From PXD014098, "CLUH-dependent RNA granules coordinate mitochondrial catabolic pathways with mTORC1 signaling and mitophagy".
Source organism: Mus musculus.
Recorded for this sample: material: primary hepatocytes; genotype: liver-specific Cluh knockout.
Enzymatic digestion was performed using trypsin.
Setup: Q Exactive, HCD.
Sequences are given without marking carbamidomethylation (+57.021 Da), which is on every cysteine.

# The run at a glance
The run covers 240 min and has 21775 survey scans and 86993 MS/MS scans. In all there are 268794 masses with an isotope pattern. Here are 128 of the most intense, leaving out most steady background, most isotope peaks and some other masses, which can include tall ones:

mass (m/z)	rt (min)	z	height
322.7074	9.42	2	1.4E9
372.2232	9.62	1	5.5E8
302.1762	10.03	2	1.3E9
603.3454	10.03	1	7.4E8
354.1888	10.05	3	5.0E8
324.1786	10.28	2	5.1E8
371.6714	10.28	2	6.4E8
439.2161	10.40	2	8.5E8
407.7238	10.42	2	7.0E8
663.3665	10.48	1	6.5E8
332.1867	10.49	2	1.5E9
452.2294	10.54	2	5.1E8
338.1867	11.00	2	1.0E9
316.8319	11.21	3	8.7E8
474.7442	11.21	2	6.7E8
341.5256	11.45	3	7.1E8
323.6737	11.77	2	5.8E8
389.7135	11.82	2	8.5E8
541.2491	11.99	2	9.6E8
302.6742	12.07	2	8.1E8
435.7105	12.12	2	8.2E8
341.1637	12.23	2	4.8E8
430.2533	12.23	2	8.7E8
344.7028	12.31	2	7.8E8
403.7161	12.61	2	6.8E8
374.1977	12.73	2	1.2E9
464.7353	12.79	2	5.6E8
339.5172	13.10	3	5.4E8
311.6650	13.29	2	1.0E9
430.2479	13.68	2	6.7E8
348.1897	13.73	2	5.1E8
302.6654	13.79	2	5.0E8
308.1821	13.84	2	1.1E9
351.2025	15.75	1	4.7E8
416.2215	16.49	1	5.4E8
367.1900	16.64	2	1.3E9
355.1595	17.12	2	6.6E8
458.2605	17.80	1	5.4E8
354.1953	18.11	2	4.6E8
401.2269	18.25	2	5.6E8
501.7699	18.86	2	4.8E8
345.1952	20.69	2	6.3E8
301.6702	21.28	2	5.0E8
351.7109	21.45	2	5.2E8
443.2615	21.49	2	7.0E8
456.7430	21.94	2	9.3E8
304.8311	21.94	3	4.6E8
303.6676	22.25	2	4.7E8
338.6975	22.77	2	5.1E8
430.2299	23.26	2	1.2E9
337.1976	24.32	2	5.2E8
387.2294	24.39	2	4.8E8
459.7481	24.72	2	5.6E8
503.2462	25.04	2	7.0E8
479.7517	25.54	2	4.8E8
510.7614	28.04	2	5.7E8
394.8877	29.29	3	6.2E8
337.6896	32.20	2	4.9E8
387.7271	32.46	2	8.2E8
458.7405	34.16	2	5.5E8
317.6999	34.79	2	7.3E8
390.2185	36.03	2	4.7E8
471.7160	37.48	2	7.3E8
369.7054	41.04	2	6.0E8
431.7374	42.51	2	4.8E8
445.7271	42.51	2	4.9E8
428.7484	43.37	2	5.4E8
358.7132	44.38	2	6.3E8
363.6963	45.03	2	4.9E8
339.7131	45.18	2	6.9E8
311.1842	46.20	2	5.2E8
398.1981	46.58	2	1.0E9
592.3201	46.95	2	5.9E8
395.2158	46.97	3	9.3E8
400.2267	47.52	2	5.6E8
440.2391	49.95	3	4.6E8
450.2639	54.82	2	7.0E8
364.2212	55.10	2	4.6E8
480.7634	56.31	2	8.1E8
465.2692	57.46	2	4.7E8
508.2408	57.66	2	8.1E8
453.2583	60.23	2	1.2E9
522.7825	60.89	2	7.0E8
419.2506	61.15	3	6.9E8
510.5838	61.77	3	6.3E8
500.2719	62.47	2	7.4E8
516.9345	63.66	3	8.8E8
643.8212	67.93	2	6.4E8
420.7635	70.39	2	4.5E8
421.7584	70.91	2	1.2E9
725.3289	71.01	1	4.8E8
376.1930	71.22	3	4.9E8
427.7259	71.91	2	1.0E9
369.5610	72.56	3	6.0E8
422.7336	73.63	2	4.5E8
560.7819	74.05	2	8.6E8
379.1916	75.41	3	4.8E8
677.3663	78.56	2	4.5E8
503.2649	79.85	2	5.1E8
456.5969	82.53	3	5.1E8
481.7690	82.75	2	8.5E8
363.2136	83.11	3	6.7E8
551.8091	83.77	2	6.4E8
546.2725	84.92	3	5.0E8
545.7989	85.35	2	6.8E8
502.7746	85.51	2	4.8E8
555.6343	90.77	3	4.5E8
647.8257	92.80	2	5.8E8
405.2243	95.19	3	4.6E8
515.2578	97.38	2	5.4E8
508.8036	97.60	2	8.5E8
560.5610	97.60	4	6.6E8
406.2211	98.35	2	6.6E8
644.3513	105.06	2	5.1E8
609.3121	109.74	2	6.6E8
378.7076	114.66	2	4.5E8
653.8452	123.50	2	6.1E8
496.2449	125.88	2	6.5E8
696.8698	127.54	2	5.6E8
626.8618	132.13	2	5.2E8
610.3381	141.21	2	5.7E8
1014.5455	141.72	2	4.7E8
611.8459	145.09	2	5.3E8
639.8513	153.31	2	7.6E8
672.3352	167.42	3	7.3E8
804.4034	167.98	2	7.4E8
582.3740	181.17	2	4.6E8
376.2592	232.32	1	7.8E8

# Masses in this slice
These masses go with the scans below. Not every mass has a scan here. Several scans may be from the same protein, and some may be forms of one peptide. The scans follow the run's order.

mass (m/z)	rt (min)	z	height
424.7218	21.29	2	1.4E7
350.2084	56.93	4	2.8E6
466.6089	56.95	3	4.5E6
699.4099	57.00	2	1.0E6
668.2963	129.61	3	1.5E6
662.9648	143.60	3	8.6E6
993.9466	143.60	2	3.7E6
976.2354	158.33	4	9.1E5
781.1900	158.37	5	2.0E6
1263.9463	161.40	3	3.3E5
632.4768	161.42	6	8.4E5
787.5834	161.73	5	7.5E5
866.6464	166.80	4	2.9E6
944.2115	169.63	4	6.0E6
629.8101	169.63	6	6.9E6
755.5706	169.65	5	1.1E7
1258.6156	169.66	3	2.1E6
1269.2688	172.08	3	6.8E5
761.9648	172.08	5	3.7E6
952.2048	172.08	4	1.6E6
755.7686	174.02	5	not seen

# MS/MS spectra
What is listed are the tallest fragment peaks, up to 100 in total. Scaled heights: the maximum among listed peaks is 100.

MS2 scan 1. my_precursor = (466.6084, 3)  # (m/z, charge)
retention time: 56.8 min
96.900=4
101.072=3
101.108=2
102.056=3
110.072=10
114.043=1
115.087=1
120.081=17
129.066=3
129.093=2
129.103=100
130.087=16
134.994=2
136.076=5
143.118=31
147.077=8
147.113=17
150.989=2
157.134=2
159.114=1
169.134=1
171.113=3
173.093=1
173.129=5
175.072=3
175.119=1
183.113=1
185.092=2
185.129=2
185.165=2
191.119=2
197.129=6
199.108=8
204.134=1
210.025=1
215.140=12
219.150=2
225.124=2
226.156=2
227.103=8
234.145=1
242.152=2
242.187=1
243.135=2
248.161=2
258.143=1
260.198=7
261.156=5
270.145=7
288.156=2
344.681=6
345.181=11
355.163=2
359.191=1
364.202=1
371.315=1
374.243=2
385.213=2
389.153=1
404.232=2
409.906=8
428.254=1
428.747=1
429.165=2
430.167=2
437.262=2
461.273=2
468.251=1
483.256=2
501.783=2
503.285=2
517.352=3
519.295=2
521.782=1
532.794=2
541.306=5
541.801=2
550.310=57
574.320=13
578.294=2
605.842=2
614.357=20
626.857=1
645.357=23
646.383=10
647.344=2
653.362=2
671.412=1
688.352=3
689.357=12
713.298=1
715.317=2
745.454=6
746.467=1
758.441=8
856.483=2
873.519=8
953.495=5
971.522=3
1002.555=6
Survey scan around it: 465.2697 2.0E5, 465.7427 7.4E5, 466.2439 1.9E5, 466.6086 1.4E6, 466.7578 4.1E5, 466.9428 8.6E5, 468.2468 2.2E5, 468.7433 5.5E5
Suggested sequence: GLKPEQVERLTK (99%)
Source protein: Aspartate aminotransferase, mitochondrial (Got2, P05202)
Marked peaks:
101.07 → Q immonium
101.11 → K immonium
102.06 → E immonium
129.10 → y(1)-H2O
130.09 → y(1)-NH3
143.12 → a(2)
147.11 → y(1)
171.11 → b(2)
248.16 → y(2)
355.16 → int. PEQ
409.91 → y(10)^3+
428.25 → y(7)-H2O^2+
428.75 → y(7)-NH3^2+
437.26 → y(7)^2+
483.26 → int. KPEQ
501.78 → y(8)^2+
517.35 → y(4)
519.30 → b(9)^2+
541.31 → y(9)-H2O^2+
541.80 → y(9)-NH3^2+
550.31 → y(9)^2+
605.84 → y(10)-NH3^2+
614.36 → y(10)^2+
646.38 → y(5)
653.36 → b(6)
745.45 → y(6)
856.48 → y(7)-NH3
873.52 → y(7)
1002.56 → y(8)

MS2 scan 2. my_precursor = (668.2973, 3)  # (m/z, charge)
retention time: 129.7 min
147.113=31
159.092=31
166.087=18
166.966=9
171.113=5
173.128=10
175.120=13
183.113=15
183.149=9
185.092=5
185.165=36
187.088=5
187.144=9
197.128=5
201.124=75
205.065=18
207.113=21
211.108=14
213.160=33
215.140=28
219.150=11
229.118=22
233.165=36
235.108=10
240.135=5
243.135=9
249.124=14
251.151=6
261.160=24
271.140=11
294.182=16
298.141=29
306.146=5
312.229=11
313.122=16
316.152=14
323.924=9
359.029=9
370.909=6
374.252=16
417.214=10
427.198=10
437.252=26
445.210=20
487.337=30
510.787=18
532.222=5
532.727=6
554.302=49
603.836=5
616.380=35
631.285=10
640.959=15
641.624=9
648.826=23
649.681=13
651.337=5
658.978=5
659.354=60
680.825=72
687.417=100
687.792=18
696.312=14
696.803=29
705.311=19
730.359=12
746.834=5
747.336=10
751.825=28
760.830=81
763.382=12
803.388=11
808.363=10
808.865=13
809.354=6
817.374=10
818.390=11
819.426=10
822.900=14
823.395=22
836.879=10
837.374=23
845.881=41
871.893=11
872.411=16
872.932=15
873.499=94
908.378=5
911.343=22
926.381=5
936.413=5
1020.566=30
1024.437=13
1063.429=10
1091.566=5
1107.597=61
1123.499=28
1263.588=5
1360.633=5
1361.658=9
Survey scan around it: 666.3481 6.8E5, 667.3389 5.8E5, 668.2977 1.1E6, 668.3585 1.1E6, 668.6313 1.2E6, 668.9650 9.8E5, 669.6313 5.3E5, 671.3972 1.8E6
Suggested sequence: EGSSHNWQHITDQIGM[Oxidation]F (99%)
Source protein: Aspartate aminotransferase, mitochondrial (Got2, P05202)
Marked peaks:
159.09 → W immonium
166.09 → y(1)
249.12 → y(2)-CH4SO
306.15 → y(3)-CH4SO
313.12 → y(2)
532.22 → b(9)^2+
532.73 → b(9)^2+ M+1
687.79 → b(12)-H2O^2+
696.80 → b(12)^2+
751.83 → b(13)-H2O^2+
760.83 → b(13)^2+
808.36 → b(14)-H2O^2+
808.87 → b(14)-NH3^2+
809.35 → y(7)-H2O
817.37 → b(14)^2+
836.88 → b(15)-H2O^2+
837.37 → b(15)-NH3^2+
845.88 → b(15)^2+
926.38 → b(8)
1063.43 → b(9)

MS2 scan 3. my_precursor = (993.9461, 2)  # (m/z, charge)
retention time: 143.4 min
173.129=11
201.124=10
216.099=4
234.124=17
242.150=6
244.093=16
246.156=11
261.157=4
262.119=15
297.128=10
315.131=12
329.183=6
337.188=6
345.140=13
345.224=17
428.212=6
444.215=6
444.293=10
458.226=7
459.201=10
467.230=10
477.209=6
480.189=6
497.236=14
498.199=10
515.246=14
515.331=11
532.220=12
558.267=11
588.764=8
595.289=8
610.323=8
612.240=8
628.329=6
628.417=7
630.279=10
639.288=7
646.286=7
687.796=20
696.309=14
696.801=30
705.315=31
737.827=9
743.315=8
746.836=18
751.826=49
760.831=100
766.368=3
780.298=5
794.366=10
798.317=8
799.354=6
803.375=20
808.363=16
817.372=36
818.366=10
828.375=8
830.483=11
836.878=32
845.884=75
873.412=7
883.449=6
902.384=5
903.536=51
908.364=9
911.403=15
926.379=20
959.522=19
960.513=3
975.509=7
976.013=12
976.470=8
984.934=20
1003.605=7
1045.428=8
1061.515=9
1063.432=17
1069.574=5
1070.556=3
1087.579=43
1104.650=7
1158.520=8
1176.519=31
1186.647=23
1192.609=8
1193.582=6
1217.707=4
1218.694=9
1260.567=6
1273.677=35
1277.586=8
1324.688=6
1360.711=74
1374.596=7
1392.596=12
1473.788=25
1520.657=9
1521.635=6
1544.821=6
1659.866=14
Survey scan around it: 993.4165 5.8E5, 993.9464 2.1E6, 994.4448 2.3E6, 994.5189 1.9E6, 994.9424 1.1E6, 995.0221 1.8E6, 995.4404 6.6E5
Compared with scan 2, this peptide measures about 15.99 Da lighter. Shared peaks include scan 2's b(8), b(9), b(9)^2+, b(12)^2+, b(13)^2+, b(14)^2+ and b(15)^2+. Moved by the same mass: that scan's y(2) to 297.13.
Suggested sequence: EGSSHNWQHITDQIGMF (99%)
Source protein: Aspartate aminotransferase, mitochondrial (Got2, P05202)
Marked peaks:
216.10 → int. DQ-CO
242.15 → int. QI
244.09 → int. DQ
297.13 → y(2)
345.14 → int. TDQ
458.23 → int. ITDQ
467.23 → y(4)
480.19 → b(5)-H2O
498.20 → b(5)
532.22 → b(9)^2+
588.76 → b(10)^2+
595.29 → y(5)
612.24 → b(6)
630.28 → b(11)-H2O^2+
639.29 → b(11)^2+
687.80 → b(12)-H2O^2+
696.80 → b(12)^2+
751.83 → b(13)-H2O^2+
760.83 → b(13)^2+
798.32 → b(7)
808.36 → b(14)-H2O^2+
817.37 → b(14)^2+
836.88 → b(15)-H2O^2+
845.88 → b(15)^2+
908.36 → b(8)-H2O
911.40 → b(16)^2+
926.38 → b(8)
984.93 → prec-H2O^2+
1045.43 → b(9)-H2O
1061.52 → y(9)
1063.43 → b(9)
1158.52 → b(10)-H2O
1176.52 → b(10)
1374.60 → b(12)-H2O
1392.60 → b(12)
1520.66 → b(13)

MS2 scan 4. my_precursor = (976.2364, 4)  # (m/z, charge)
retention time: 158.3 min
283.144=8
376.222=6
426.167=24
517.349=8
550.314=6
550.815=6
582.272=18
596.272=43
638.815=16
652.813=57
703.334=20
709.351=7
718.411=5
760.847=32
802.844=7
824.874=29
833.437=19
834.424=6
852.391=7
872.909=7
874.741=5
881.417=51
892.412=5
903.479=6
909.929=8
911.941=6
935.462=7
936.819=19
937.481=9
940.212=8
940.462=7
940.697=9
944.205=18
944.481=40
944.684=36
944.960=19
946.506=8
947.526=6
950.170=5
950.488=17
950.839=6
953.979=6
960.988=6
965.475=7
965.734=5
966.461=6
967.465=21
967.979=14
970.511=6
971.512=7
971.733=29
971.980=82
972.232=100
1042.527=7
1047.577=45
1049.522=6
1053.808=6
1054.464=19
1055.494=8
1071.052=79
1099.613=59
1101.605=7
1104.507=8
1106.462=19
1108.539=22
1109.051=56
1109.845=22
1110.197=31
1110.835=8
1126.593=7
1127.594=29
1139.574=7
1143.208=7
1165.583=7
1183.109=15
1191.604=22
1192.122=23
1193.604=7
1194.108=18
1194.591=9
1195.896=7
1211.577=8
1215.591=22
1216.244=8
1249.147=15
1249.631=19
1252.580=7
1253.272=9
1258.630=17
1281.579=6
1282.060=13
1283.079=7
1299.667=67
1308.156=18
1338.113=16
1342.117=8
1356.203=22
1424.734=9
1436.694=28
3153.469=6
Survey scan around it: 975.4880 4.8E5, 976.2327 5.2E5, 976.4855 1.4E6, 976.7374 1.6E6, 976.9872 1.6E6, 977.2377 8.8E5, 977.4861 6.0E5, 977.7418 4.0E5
Suggested sequence: KEGSSHNWQHITDQIGMFCFTGLKPEQVERLTK (99%)
Source protein: Aspartate aminotransferase, mitochondrial (Got2, P05202)
Marked peaks:
517.35 → y(4)
550.31 → y(9)^2+
550.82 → y(9)^2+ M+1
596.27 → b(10)^2+
652.81 → b(11)^2+
703.33 → b(12)^2+
760.85 → b(13)^2+
824.87 → b(14)^2+
872.91 → b(15)-NH3^2+
881.42 → b(15)^2+
892.41 → b(23)^3+
903.48 → y(15)^2+
909.93 → b(16)^2+
950.17 → y(24)^3+
966.46 → b(17)-H2O^2+
967.47 → b(25)^3+
971.73 → prec-H2O^4+
971.98 → prec-NH3^4+
972.23 → prec-NH3^4+ M+1
1042.53 → y(17)^2+
1054.46 → b(9)
1071.05 → y(18)^2+
1099.61 → y(9)
1127.59 → y(19)^2+
1183.11 → y(20)-NH3^2+
1191.60 → y(20)^2+
1215.59 → y(31)^3+
1249.15 → y(21)^2+
1258.63 → y(32)^3+
1281.58 → b(22)^2+
1299.67 → y(22)^2+
1338.11 → b(23)^2+
1356.20 → y(23)^2+
1424.73 → y(24)^2+

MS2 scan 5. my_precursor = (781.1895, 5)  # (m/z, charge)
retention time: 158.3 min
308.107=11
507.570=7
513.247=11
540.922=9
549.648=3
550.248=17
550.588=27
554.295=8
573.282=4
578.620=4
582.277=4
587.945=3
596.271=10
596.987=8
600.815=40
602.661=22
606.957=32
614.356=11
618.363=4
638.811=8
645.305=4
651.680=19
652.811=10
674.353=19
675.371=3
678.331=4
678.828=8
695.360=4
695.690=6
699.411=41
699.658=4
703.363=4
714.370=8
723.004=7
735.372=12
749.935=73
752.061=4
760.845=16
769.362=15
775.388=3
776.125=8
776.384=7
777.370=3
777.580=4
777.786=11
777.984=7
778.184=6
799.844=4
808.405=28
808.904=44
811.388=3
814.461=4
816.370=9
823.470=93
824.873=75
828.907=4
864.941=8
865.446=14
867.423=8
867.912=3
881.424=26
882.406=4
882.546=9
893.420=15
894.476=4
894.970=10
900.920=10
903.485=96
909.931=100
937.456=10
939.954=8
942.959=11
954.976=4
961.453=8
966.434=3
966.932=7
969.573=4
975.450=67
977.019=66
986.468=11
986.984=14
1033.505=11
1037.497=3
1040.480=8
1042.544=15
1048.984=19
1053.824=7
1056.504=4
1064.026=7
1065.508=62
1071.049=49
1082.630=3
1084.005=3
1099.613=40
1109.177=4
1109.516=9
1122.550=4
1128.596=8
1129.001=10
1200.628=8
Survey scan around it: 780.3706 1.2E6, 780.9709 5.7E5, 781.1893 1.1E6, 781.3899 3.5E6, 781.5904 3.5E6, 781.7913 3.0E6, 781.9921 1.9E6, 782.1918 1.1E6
Same neutral mass as scan 4, in a different charge state and at about the same time. Recurring here: that scan's b(13)^2+, b(14)^2+, b(15)^2+, b(16)^2+, y(9), y(15)^2+, y(17)^2+ and y(18)^2+.
Suggested sequence: KEGSSHNWQHITDQIGMFCFTGLKPEQVERLTK (90%)
Source protein: Aspartate aminotransferase, mitochondrial (Got2, P05202)
Marked peaks:
308.11 → int. FC
507.57 → b(13)^3+
550.25 → b(14)^3+
587.95 → b(15)^3+
596.27 → b(10)^2+
602.66 → y(15)^3+
606.96 → b(16)^3+
614.36 → y(10)^2+
651.68 → y(16)^3+
652.81 → b(11)^2+
695.36 → y(17)^3+
695.69 → y(17)^3+ M+1
699.41 → y(12)^2+
699.66 → b(18)^3+
714.37 → y(18)^3+
749.94 → y(13)^2+
752.06 → y(19)^3+
760.85 → b(13)^2+
777.58 → prec-H2O^5+
777.79 → prec-NH3^5+
777.98 → prec-NH3^5+ M+1
778.18 → prec-NH3^5+ M+2
814.46 → y(14)-H2O^2+
816.37 → b(14)-NH3^2+
823.47 → y(14)^2+
824.87 → b(14)^2+
881.42 → b(15)^2+
894.48 → y(15)-H2O^2+
894.97 → y(15)-NH3^2+
900.92 → b(16)-H2O^2+
903.49 → y(15)^2+
909.93 → b(16)^2+
966.93 → b(17)-NH3^2+
975.45 → b(17)^2+
977.02 → y(16)^2+
1040.48 → b(18)-NH3^2+
1042.54 → y(17)^2+
1048.98 → b(18)^2+
1071.05 → y(18)^2+
1099.61 → y(9)
1129.00 → b(19)^2+

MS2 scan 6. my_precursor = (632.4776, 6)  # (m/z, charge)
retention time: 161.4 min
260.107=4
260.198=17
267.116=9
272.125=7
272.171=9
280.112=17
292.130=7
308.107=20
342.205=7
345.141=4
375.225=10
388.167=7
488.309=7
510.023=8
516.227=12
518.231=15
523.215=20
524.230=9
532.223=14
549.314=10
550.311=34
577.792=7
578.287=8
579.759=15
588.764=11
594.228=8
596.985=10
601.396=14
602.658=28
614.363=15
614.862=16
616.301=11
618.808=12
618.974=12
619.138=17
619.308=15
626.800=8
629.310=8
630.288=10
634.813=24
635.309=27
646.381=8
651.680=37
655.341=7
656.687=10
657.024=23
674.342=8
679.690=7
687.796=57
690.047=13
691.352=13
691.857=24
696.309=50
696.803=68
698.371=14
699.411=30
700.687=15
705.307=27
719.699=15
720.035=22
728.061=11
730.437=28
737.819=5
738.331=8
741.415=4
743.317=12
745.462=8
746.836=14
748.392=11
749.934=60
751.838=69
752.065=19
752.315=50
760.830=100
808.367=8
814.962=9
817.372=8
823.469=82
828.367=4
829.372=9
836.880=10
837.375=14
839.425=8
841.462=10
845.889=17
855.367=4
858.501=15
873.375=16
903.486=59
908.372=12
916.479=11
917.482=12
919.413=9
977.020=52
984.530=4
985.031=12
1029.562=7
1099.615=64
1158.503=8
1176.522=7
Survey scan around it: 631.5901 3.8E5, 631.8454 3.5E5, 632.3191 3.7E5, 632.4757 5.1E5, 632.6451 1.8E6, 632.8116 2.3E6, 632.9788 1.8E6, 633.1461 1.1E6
Compared with scan 2, the neutral mass is about 1786.95 Da heavier. Shared peaks include scan 2's b(9)^2+, b(12)^2+, b(13)^2+, b(14)^2+ and b(15)^2+.
Suggested sequence: EGSSHNWQHITDQIGM[Oxidation]FCFTGLKPEQVERLTK (90%)
Source protein: Aspartate aminotransferase, mitochondrial (Got2, P05202)
Marked peaks:
280.11 → int. FC-CO
308.11 → int. FC
345.14 → int. TDQ
523.22 → b(9)-H2O^2+
532.22 → b(9)^2+
549.31 → y(14)^3+
550.31 → y(9)^2+
579.76 → b(10)-H2O^2+
588.76 → b(10)^2+
594.23 → b(6)-H2O
602.66 → y(15)^3+
614.36 → y(10)^2+
614.86 → y(10)^2+ M+1
630.29 → b(11)-H2O^2+
646.38 → y(5)
651.68 → y(16)^3+
687.80 → b(12)-H2O^2+
696.80 → b(12)^2+
699.41 → y(12)^2+
700.69 → y(17)^3+
719.70 → y(18)^3+
720.04 → y(18)^3+ M+1
741.42 → y(13)-NH3^2+
745.46 → y(6)
749.93 → y(13)^2+
752.32 → b(13)-NH3^2+
760.83 → b(13)^2+
808.37 → b(14)-H2O^2+
814.96 → y(14)-NH3^2+
817.37 → b(14)^2+
823.47 → y(14)^2+
836.88 → b(15)-H2O^2+
837.38 → b(15)-NH3^2+
845.89 → b(15)^2+
903.49 → y(15)^2+
908.37 → b(8)-H2O
919.41 → b(16)^2+
977.02 → y(16)^2+
1099.62 → y(9)
1158.50 → b(10)-H2O
1176.52 → b(10)

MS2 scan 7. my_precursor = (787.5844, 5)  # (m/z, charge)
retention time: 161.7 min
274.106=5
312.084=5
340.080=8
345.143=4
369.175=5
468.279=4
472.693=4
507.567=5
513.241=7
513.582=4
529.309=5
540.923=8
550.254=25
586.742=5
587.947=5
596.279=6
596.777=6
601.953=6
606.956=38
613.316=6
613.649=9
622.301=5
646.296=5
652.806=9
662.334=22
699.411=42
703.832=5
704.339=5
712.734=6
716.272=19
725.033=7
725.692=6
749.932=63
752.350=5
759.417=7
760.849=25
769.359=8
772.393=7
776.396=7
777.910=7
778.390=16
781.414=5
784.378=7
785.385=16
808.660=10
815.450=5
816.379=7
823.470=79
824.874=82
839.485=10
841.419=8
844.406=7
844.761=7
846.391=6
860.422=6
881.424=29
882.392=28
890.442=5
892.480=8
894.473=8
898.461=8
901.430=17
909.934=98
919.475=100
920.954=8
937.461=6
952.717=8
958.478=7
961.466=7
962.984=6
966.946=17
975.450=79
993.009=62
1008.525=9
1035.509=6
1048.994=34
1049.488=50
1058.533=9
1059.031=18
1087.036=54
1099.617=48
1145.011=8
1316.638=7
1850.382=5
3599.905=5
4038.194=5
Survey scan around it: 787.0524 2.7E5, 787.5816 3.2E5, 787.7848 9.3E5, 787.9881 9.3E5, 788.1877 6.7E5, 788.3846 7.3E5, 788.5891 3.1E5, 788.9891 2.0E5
Suggested sequence: no reliable match

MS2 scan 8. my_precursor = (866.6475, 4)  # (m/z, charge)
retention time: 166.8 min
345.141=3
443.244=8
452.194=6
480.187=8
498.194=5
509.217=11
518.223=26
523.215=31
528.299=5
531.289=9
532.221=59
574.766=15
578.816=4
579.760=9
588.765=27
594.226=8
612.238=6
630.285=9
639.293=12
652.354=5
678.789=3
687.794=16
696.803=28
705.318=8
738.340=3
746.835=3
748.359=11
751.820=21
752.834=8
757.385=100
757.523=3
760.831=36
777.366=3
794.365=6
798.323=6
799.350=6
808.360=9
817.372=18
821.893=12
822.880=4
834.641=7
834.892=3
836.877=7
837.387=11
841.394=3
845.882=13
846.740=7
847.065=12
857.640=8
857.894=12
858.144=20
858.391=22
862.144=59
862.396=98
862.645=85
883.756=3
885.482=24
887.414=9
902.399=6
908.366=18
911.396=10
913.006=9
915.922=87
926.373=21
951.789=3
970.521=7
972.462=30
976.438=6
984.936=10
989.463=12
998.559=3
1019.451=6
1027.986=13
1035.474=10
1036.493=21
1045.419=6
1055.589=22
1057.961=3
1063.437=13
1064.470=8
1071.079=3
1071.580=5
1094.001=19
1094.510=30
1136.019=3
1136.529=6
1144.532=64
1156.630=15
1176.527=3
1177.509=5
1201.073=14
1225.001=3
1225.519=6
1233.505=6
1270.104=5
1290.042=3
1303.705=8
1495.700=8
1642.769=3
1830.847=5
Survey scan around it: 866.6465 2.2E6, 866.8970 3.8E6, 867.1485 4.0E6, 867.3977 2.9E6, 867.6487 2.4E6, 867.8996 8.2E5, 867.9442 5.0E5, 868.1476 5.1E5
Suggested sequence: no reliable match

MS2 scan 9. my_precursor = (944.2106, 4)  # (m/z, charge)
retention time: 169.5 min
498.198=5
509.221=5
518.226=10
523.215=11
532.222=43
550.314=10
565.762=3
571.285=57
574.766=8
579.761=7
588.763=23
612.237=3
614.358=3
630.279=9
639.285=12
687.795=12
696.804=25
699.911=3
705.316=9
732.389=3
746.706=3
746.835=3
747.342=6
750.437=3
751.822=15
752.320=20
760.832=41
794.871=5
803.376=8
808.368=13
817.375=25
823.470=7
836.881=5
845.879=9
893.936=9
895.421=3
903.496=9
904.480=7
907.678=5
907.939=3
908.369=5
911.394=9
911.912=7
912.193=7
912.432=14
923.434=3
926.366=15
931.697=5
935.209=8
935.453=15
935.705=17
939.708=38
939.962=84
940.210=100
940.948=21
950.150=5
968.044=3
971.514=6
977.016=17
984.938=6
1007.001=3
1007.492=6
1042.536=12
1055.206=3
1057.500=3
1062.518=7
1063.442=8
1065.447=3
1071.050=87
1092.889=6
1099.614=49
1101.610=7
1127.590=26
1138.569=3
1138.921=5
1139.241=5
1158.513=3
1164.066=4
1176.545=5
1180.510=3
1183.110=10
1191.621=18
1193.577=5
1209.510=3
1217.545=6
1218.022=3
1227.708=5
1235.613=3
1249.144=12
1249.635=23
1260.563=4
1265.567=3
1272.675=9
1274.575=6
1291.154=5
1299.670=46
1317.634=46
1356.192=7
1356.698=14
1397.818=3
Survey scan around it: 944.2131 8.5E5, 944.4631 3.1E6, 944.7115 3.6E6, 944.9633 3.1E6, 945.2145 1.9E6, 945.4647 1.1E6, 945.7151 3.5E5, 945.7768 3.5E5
Compared with scan 6, the neutral mass is about 16.01 Da lighter. Shared peaks include that scan's b(14)^2+, b(15)^2+, y(9), y(9)^2+, y(10)^2+, y(14)^2+, y(15)^2+ and y(16)^2+. Moved by the same mass, divided by the ion's charge: that scan's b(16)^2+ to 911.39.
Suggested sequence: EGSSHNWQHITDQIGMFCFTGLKPEQVERLTK (99%)
Source protein: Aspartate aminotransferase, mitochondrial (Got2, P05202)
Marked peaks:
498.20 → b(5)
523.22 → b(9)-H2O^2+
532.22 → b(9)^2+
550.31 → y(9)^2+
579.76 → b(10)-H2O^2+
588.76 → b(10)^2+
612.24 → b(6)
614.36 → y(10)^2+
630.28 → b(11)-H2O^2+
639.29 → b(11)^2+
687.80 → b(12)-H2O^2+
696.80 → b(12)^2+
751.82 → b(13)-H2O^2+
752.32 → b(13)-NH3^2+
760.83 → b(13)^2+
808.37 → b(14)-H2O^2+
817.38 → b(14)^2+
823.47 → y(14)^2+
836.88 → b(15)-H2O^2+
845.88 → b(15)^2+
903.50 → y(15)^2+
904.48 → y(23)^3+
908.37 → b(8)-H2O
911.39 → b(16)^2+
926.37 → b(8)
939.71 → prec-H2O^4+
939.96 → prec-NH3^4+
940.21 → prec-NH3^4+ M+1
950.15 → y(24)^3+
977.02 → y(16)^2+
984.94 → b(17)^2+
1042.54 → y(17)^2+
1062.52 → y(18)-NH3^2+
1063.44 → b(9)
1071.05 → y(18)^2+
1092.89 → y(27)^3+
1099.61 → y(9)
1127.59 → y(19)^2+
1138.57 → y(28)^3+
1158.51 → b(10)-H2O
1180.51 → b(20)-NH3^2+
1183.11 → y(20)-NH3^2+
1191.62 → y(20)^2+
1217.55 → b(21)^2+
1227.71 → y(10)
1249.14 → y(21)^2+
1249.64 → y(21)^2+ M+1
1260.56 → b(11)-NH3
1265.57 → b(22)-NH3^2+
1291.15 → y(22)-NH3^2+
1299.67 → y(22)^2+
1356.19 → y(23)^2+
1356.70 → y(23)^2+ M+1
1397.82 → y(12)

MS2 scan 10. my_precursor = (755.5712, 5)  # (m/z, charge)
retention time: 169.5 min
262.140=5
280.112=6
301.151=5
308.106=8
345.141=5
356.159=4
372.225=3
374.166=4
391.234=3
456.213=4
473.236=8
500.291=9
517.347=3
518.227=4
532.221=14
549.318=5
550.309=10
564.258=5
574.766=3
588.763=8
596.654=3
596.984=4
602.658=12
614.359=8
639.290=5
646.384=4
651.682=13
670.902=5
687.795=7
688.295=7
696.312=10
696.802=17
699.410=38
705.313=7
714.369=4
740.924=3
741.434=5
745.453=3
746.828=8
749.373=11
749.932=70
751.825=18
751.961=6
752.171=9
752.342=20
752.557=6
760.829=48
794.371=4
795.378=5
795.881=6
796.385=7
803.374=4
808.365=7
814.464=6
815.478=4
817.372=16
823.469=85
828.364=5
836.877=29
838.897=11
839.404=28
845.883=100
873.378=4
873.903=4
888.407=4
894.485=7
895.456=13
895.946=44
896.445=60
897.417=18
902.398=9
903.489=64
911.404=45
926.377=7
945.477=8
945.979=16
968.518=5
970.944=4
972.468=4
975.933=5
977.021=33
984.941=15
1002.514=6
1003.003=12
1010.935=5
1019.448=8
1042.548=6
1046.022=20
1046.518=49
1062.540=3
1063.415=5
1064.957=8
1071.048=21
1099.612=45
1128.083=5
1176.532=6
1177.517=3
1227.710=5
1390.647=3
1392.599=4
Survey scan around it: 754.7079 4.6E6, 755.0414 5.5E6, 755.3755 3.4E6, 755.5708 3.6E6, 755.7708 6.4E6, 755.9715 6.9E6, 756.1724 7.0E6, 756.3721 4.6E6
Same neutral mass as scan 9, at another charge and at about the same time. Recurring here: scan 9's y(9)^2+, y(10), y(10)^2+, y(14)^2+, y(15)^2+, y(16)^2+, y(17)^2+ and y(18)^2+.
Suggested sequence: EGSSHNWQHITDQIGMFCFTGLKPEQVERLTK (99%)
Source protein: Aspartate aminotransferase, mitochondrial (Got2, P05202)
Marked peaks:
280.11 → int. FC-CO
308.11 → int. FC
345.14 → int. TDQ
500.29 → y(13)^3+
517.35 → y(4)
532.22 → b(9)^2+
549.32 → y(14)^3+
550.31 → y(9)^2+
564.26 → b(15)^3+
588.76 → b(10)^2+
602.66 → y(15)^3+
614.36 → y(10)^2+
639.29 → b(11)^2+
646.38 → y(5)
651.68 → y(16)^3+
670.90 → y(11)^2+
687.80 → b(12)-H2O^2+
688.30 → b(12)-NH3^2+
696.80 → b(12)^2+
699.41 → y(12)^2+
714.37 → y(18)^3+
740.92 → y(13)-H2O^2+
745.45 → y(6)
749.93 → y(13)^2+
751.83 → b(13)-H2O^2+
751.96 → prec-H2O^5+
752.17 → prec-NH3^5+
760.83 → b(13)^2+
808.37 → b(14)-H2O^2+
814.46 → y(14)-H2O^2+
817.37 → b(14)^2+
823.47 → y(14)^2+
836.88 → b(15)-H2O^2+
845.88 → b(15)^2+
894.49 → y(15)-H2O^2+
902.40 → b(16)-H2O^2+
903.49 → y(15)^2+
911.40 → b(16)^2+
926.38 → b(8)
968.52 → y(16)-NH3^2+
975.93 → b(17)-H2O^2+
977.02 → y(16)^2+
984.94 → b(17)^2+
1042.55 → y(17)^2+
1062.54 → y(18)-NH3^2+
1064.96 → b(18)^2+
1071.05 → y(18)^2+
1099.61 → y(9)
1176.53 → b(10)
1227.71 → y(10)
1392.60 → b(12)

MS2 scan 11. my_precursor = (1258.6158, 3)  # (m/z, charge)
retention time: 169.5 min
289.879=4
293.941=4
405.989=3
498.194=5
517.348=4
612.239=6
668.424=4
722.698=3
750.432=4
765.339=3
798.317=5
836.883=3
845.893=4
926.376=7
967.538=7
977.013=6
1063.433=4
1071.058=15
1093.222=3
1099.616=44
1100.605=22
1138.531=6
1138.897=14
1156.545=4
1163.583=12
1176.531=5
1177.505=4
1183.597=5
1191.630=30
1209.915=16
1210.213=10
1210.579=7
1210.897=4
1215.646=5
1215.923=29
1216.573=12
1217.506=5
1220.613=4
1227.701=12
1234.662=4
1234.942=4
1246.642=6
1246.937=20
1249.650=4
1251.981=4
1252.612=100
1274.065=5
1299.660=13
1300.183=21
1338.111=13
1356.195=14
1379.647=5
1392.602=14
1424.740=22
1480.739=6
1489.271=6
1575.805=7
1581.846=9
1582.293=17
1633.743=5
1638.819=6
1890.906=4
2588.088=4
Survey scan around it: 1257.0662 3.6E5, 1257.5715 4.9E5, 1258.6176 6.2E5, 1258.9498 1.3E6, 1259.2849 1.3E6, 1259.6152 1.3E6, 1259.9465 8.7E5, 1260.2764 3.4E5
Same neutral mass as scan 10, in a different charge state and at about the same time. The peaks in common include that scan's b(10), b(12), b(15)^2+, y(4), y(9), y(10), y(16)^2+ and y(18)^2+.
Suggested sequence: EGSSHNWQHITDQIGMFCFTGLKPEQVERLTK (90%)
Source protein: Aspartate aminotransferase, mitochondrial (Got2, P05202)
Marked peaks:
498.19 → b(5)
517.35 → y(4)
612.24 → b(6)
798.32 → b(7)
836.88 → b(15)-H2O^2+
845.89 → b(15)^2+
926.38 → b(8)
977.01 → y(16)^2+
1063.43 → b(9)
1071.06 → y(18)^2+
1099.62 → y(9)
1176.53 → b(10)
1191.63 → y(20)^2+
1217.51 → b(21)^2+
1227.70 → y(10)
1252.61 → prec-H2O^3+
1274.07 → b(22)^2+
1299.66 → y(22)^2+
1338.11 → b(23)^2+
1356.20 → y(23)^2+
1392.60 → b(12)
1424.74 → y(24)^2+
1633.74 → b(14)
1638.82 → y(27)^2+

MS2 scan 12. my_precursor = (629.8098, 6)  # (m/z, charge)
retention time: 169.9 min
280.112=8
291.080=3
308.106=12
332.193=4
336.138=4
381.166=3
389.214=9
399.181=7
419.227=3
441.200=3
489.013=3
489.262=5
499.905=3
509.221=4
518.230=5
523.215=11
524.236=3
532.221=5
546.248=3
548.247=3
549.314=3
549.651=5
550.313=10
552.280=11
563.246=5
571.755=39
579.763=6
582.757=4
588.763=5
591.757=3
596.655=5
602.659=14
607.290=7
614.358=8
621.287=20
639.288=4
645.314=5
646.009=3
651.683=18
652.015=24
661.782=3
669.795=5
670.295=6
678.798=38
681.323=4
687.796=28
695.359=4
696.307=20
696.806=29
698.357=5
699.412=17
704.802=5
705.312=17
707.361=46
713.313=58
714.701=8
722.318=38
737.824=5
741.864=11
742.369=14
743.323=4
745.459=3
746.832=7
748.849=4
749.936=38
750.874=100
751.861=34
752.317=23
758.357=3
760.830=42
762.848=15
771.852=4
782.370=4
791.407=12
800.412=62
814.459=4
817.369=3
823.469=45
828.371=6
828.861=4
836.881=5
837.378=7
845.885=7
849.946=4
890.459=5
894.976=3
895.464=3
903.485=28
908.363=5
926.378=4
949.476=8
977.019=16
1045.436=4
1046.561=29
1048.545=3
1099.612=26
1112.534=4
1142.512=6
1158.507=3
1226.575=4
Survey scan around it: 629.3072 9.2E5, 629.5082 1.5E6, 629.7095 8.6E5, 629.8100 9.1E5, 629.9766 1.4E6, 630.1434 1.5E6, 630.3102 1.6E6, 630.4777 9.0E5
The same neutral mass as scan 9, at another charge and at about the same time. Recurring here: that scan's b(14)^2+, b(15)^2+, y(9), y(9)^2+, y(10)^2+, y(14)^2+, y(15)^2+ and y(16)^2+.
Suggested sequence: EGSSHNWQHITDQIGMFCFTGLKPEQVERLTK (99%)
Source protein: Aspartate aminotransferase, mitochondrial (Got2, P05202)
Marked peaks:
336.14 → int. GMF
419.23 → int. FTGL
523.22 → b(9)-H2O^2+
532.22 → b(9)^2+
549.31 → y(14)^3+
549.65 → y(14)^3+ M+1
550.31 → y(9)^2+
579.76 → b(10)-H2O^2+
588.76 → b(10)^2+
602.66 → y(15)^3+
614.36 → y(10)^2+
639.29 → b(11)^2+
651.68 → y(16)^3+
652.02 → y(16)^3+ M+1
687.80 → b(12)-H2O^2+
695.36 → y(17)^3+
696.81 → b(12)^2+
699.41 → y(12)^2+
745.46 → y(6)
749.94 → y(13)^2+
752.32 → b(13)-NH3^2+
760.83 → b(13)^2+
814.46 → y(14)-H2O^2+
817.37 → b(14)^2+
823.47 → y(14)^2+
836.88 → b(15)-H2O^2+
837.38 → b(15)-NH3^2+
845.89 → b(15)^2+
894.98 → y(15)-NH3^2+
903.49 → y(15)^2+
908.36 → b(8)-H2O
926.38 → b(8)
977.02 → y(16)^2+
1045.44 → b(9)-H2O
1099.61 → y(9)
1158.51 → b(10)-H2O
Apparently also in the isolation window: NFHFVHSSADVDSVVSGTLRSAFEYGGQK (5+), giving y(3) 332.19, y(4) 389.21, b(3) 399.18, b(4) 546.25, y(5) 552.28, b(5) 645.31, y(6) 681.32, b(6) 782.37, b(10) 1142.51

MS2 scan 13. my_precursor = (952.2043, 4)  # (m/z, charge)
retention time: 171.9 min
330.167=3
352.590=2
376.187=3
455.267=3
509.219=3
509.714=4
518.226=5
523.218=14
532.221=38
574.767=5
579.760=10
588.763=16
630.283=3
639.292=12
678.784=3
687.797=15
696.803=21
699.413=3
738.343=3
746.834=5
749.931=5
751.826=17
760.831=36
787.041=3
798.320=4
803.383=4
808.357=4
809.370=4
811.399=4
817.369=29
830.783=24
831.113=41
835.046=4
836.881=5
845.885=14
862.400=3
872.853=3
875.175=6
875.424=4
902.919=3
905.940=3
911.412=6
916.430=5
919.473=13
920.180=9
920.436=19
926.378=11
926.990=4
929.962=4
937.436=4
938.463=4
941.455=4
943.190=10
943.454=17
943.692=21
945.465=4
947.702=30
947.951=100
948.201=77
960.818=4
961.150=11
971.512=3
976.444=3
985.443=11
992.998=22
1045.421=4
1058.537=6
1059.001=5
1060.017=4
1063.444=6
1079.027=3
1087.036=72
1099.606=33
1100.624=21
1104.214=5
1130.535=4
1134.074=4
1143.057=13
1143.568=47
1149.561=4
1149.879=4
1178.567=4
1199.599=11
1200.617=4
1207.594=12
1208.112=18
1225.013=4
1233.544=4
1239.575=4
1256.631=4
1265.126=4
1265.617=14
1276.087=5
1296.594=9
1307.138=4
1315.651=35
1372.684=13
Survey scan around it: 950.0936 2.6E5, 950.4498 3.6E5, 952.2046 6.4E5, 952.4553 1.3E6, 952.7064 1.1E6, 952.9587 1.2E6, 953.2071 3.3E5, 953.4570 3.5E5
Suggested sequence: unidentified

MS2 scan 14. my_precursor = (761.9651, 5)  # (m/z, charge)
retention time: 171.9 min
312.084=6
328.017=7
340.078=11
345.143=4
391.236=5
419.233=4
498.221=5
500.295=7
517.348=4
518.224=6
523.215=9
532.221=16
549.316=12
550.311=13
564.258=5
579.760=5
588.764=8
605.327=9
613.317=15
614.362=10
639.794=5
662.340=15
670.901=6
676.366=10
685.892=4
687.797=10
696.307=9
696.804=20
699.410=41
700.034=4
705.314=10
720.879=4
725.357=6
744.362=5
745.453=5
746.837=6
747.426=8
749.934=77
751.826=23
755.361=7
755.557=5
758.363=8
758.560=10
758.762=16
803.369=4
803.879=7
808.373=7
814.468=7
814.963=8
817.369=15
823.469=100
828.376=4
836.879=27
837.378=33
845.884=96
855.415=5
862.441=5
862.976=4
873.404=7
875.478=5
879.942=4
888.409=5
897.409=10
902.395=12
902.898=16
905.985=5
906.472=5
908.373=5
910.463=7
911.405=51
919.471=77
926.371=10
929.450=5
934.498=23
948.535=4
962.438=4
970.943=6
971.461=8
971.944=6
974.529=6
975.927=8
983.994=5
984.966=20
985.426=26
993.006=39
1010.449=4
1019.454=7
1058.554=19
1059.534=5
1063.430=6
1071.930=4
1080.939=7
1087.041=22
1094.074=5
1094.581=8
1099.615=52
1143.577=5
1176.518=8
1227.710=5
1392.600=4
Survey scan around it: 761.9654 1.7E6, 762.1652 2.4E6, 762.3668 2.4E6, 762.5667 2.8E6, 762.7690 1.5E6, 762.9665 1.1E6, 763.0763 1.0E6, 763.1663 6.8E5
Suggested sequence: no peptide assigned

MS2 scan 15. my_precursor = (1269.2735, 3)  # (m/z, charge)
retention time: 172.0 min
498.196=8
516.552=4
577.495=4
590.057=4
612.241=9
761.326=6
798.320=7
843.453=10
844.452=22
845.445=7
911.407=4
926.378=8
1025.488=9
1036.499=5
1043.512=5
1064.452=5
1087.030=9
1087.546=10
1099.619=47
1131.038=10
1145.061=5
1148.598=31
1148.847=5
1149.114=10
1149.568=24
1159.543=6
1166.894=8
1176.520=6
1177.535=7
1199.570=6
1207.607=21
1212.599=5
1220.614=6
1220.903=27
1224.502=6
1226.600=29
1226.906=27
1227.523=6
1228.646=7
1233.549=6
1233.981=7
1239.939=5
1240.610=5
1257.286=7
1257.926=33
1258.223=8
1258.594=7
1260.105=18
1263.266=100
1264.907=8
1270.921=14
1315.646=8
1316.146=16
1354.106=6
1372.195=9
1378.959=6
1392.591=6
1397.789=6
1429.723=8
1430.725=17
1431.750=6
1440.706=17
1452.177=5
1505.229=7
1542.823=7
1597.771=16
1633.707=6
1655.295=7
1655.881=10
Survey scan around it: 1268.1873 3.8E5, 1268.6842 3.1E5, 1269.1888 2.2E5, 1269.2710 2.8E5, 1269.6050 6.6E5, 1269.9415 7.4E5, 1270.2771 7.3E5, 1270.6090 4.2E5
Suggested sequence: EGSSHNWQHITDQIGM[Dioxidation]FCFTGLKPEQVERLTK (35%)
Source protein: Aspartate aminotransferase, mitochondrial (Got2, P05202), if the peptide is right
Marked peaks:
498.20 → b(5)
612.24 → b(6)
798.32 → b(7)
926.38 → b(8)
1087.03 → y(18)^2+
1099.62 → y(9)
1176.52 → b(10)
1207.61 → y(20)^2+
1224.50 → b(21)-H2O^2+
1263.27 → prec-H2O^3+
1315.65 → y(22)^2+
1316.15 → y(22)^2+ M+1
1354.11 → b(23)^2+
1372.20 → y(23)^2+
1392.59 → b(12)
1397.79 → y(12)
1440.71 → y(24)^2+
1597.77 → y(26)^2+
1633.71 → b(14)

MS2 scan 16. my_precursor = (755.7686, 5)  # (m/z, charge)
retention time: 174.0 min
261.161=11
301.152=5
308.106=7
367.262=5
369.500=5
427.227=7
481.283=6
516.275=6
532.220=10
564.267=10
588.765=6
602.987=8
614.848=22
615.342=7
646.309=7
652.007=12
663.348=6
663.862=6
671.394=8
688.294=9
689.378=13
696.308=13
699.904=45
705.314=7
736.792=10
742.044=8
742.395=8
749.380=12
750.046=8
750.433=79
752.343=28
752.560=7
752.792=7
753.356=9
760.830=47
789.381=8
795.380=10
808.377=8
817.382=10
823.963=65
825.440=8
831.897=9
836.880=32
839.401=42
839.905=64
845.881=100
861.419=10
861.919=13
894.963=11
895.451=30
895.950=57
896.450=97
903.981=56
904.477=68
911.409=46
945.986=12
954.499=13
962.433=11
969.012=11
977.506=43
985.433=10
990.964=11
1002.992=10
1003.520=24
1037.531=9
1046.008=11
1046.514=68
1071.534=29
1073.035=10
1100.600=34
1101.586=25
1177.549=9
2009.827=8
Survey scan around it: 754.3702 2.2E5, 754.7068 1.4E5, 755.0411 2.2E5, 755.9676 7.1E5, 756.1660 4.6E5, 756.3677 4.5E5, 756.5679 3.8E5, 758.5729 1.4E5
Relative to scan 11, this peptide measures about 0.98 Da heavier. Recurring here: that scan's b(15)^2+. Shifted by that mass, divided by the ion's charge: that scan's y(9) to 1100.60, y(16)^2+ to 977.51, y(18)^2+ to 1071.53.
Suggested sequence: EGSSHNWQHITDQIGMFCFTGLKPEQ[Deamidated]VERLTK (60%)
Source protein: Aspartate aminotransferase, mitochondrial (Got2, P05202), if the peptide is right
Marked peaks:
308.11 → int. FC
532.22 → b(9)^2+
564.27 → b(15)^3+
588.77 → b(10)^2+
602.99 → y(15)^3+
614.85 → y(10)^2+
652.01 → y(16)^3+
671.39 → y(11)^2+
688.29 → b(12)-NH3^2+
699.90 → y(12)^2+
750.43 → y(13)^2+
760.83 → b(13)^2+
808.38 → b(14)-H2O^2+
817.38 → b(14)^2+
823.96 → y(14)^2+
836.88 → b(15)-H2O^2+
845.88 → b(15)^2+
894.96 → y(15)-H2O^2+
895.45 → y(15)-NH3^2+
895.95 → y(15)-NH3^2+ M+1
896.45 → y(15)-NH3^2+ M+2
903.98 → y(15)^2+
904.48 → y(15)^2+ M+1
911.41 → b(16)^2+
969.01 → y(16)-NH3^2+
977.51 → y(16)^2+
1071.53 → y(18)^2+
1100.60 → y(9)

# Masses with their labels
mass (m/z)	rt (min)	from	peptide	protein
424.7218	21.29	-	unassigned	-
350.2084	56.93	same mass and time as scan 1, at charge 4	GLKPEQVERLTK	Got2
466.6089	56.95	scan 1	GLKPEQVERLTK	Got2
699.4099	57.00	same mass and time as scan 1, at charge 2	GLKPEQVERLTK	Got2
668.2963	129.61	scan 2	EGSSHNWQHITDQIGM[Oxidation]F	Got2
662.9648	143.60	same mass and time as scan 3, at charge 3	EGSSHNWQHITDQIGMF	Got2
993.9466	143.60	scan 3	EGSSHNWQHITDQIGMF	Got2
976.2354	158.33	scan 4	KEGSSHNWQHITDQIGMFCFTGLKPEQVERLTK	Got2
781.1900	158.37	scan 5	KEGSSHNWQHITDQIGMFCFTGLKPEQVERLTK	Got2
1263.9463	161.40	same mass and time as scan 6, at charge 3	EGSSHNWQHITDQIGM[Oxidation]FCFTGLKPEQVERLTK	Got2
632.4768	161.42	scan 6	EGSSHNWQHITDQIGM[Oxidation]FCFTGLKPEQVERLTK	Got2
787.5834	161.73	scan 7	unassigned	-
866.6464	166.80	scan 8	unassigned	-
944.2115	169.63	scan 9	EGSSHNWQHITDQIGMFCFTGLKPEQVERLTK	Got2
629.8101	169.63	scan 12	EGSSHNWQHITDQIGMFCFTGLKPEQVERLTK	Got2
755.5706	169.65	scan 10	EGSSHNWQHITDQIGMFCFTGLKPEQVERLTK	Got2
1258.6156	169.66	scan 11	EGSSHNWQHITDQIGMFCFTGLKPEQVERLTK	Got2
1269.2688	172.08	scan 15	EGSSHNWQHITDQIGM[Dioxidation]FCFTGLKPEQVERLTK (only a guess)	Got2, if the peptide is right
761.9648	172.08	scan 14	unassigned	-
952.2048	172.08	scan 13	unassigned	-
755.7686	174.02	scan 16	EGSSHNWQHITDQIGMFCFTGLKPEQ[Deamidated]VERLTK (uncertain)	Got2, if the peptide is right

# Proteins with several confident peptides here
- Scans 1, 2, 3, 4, 5, 6, 9, 10, 11 and 12: 4 peptides of Aspartate aminotransferase, mitochondrial (Got2, P05202). These scans cover residues 364-396 of its 430 residues. Scans 15 and 16 may belong here too.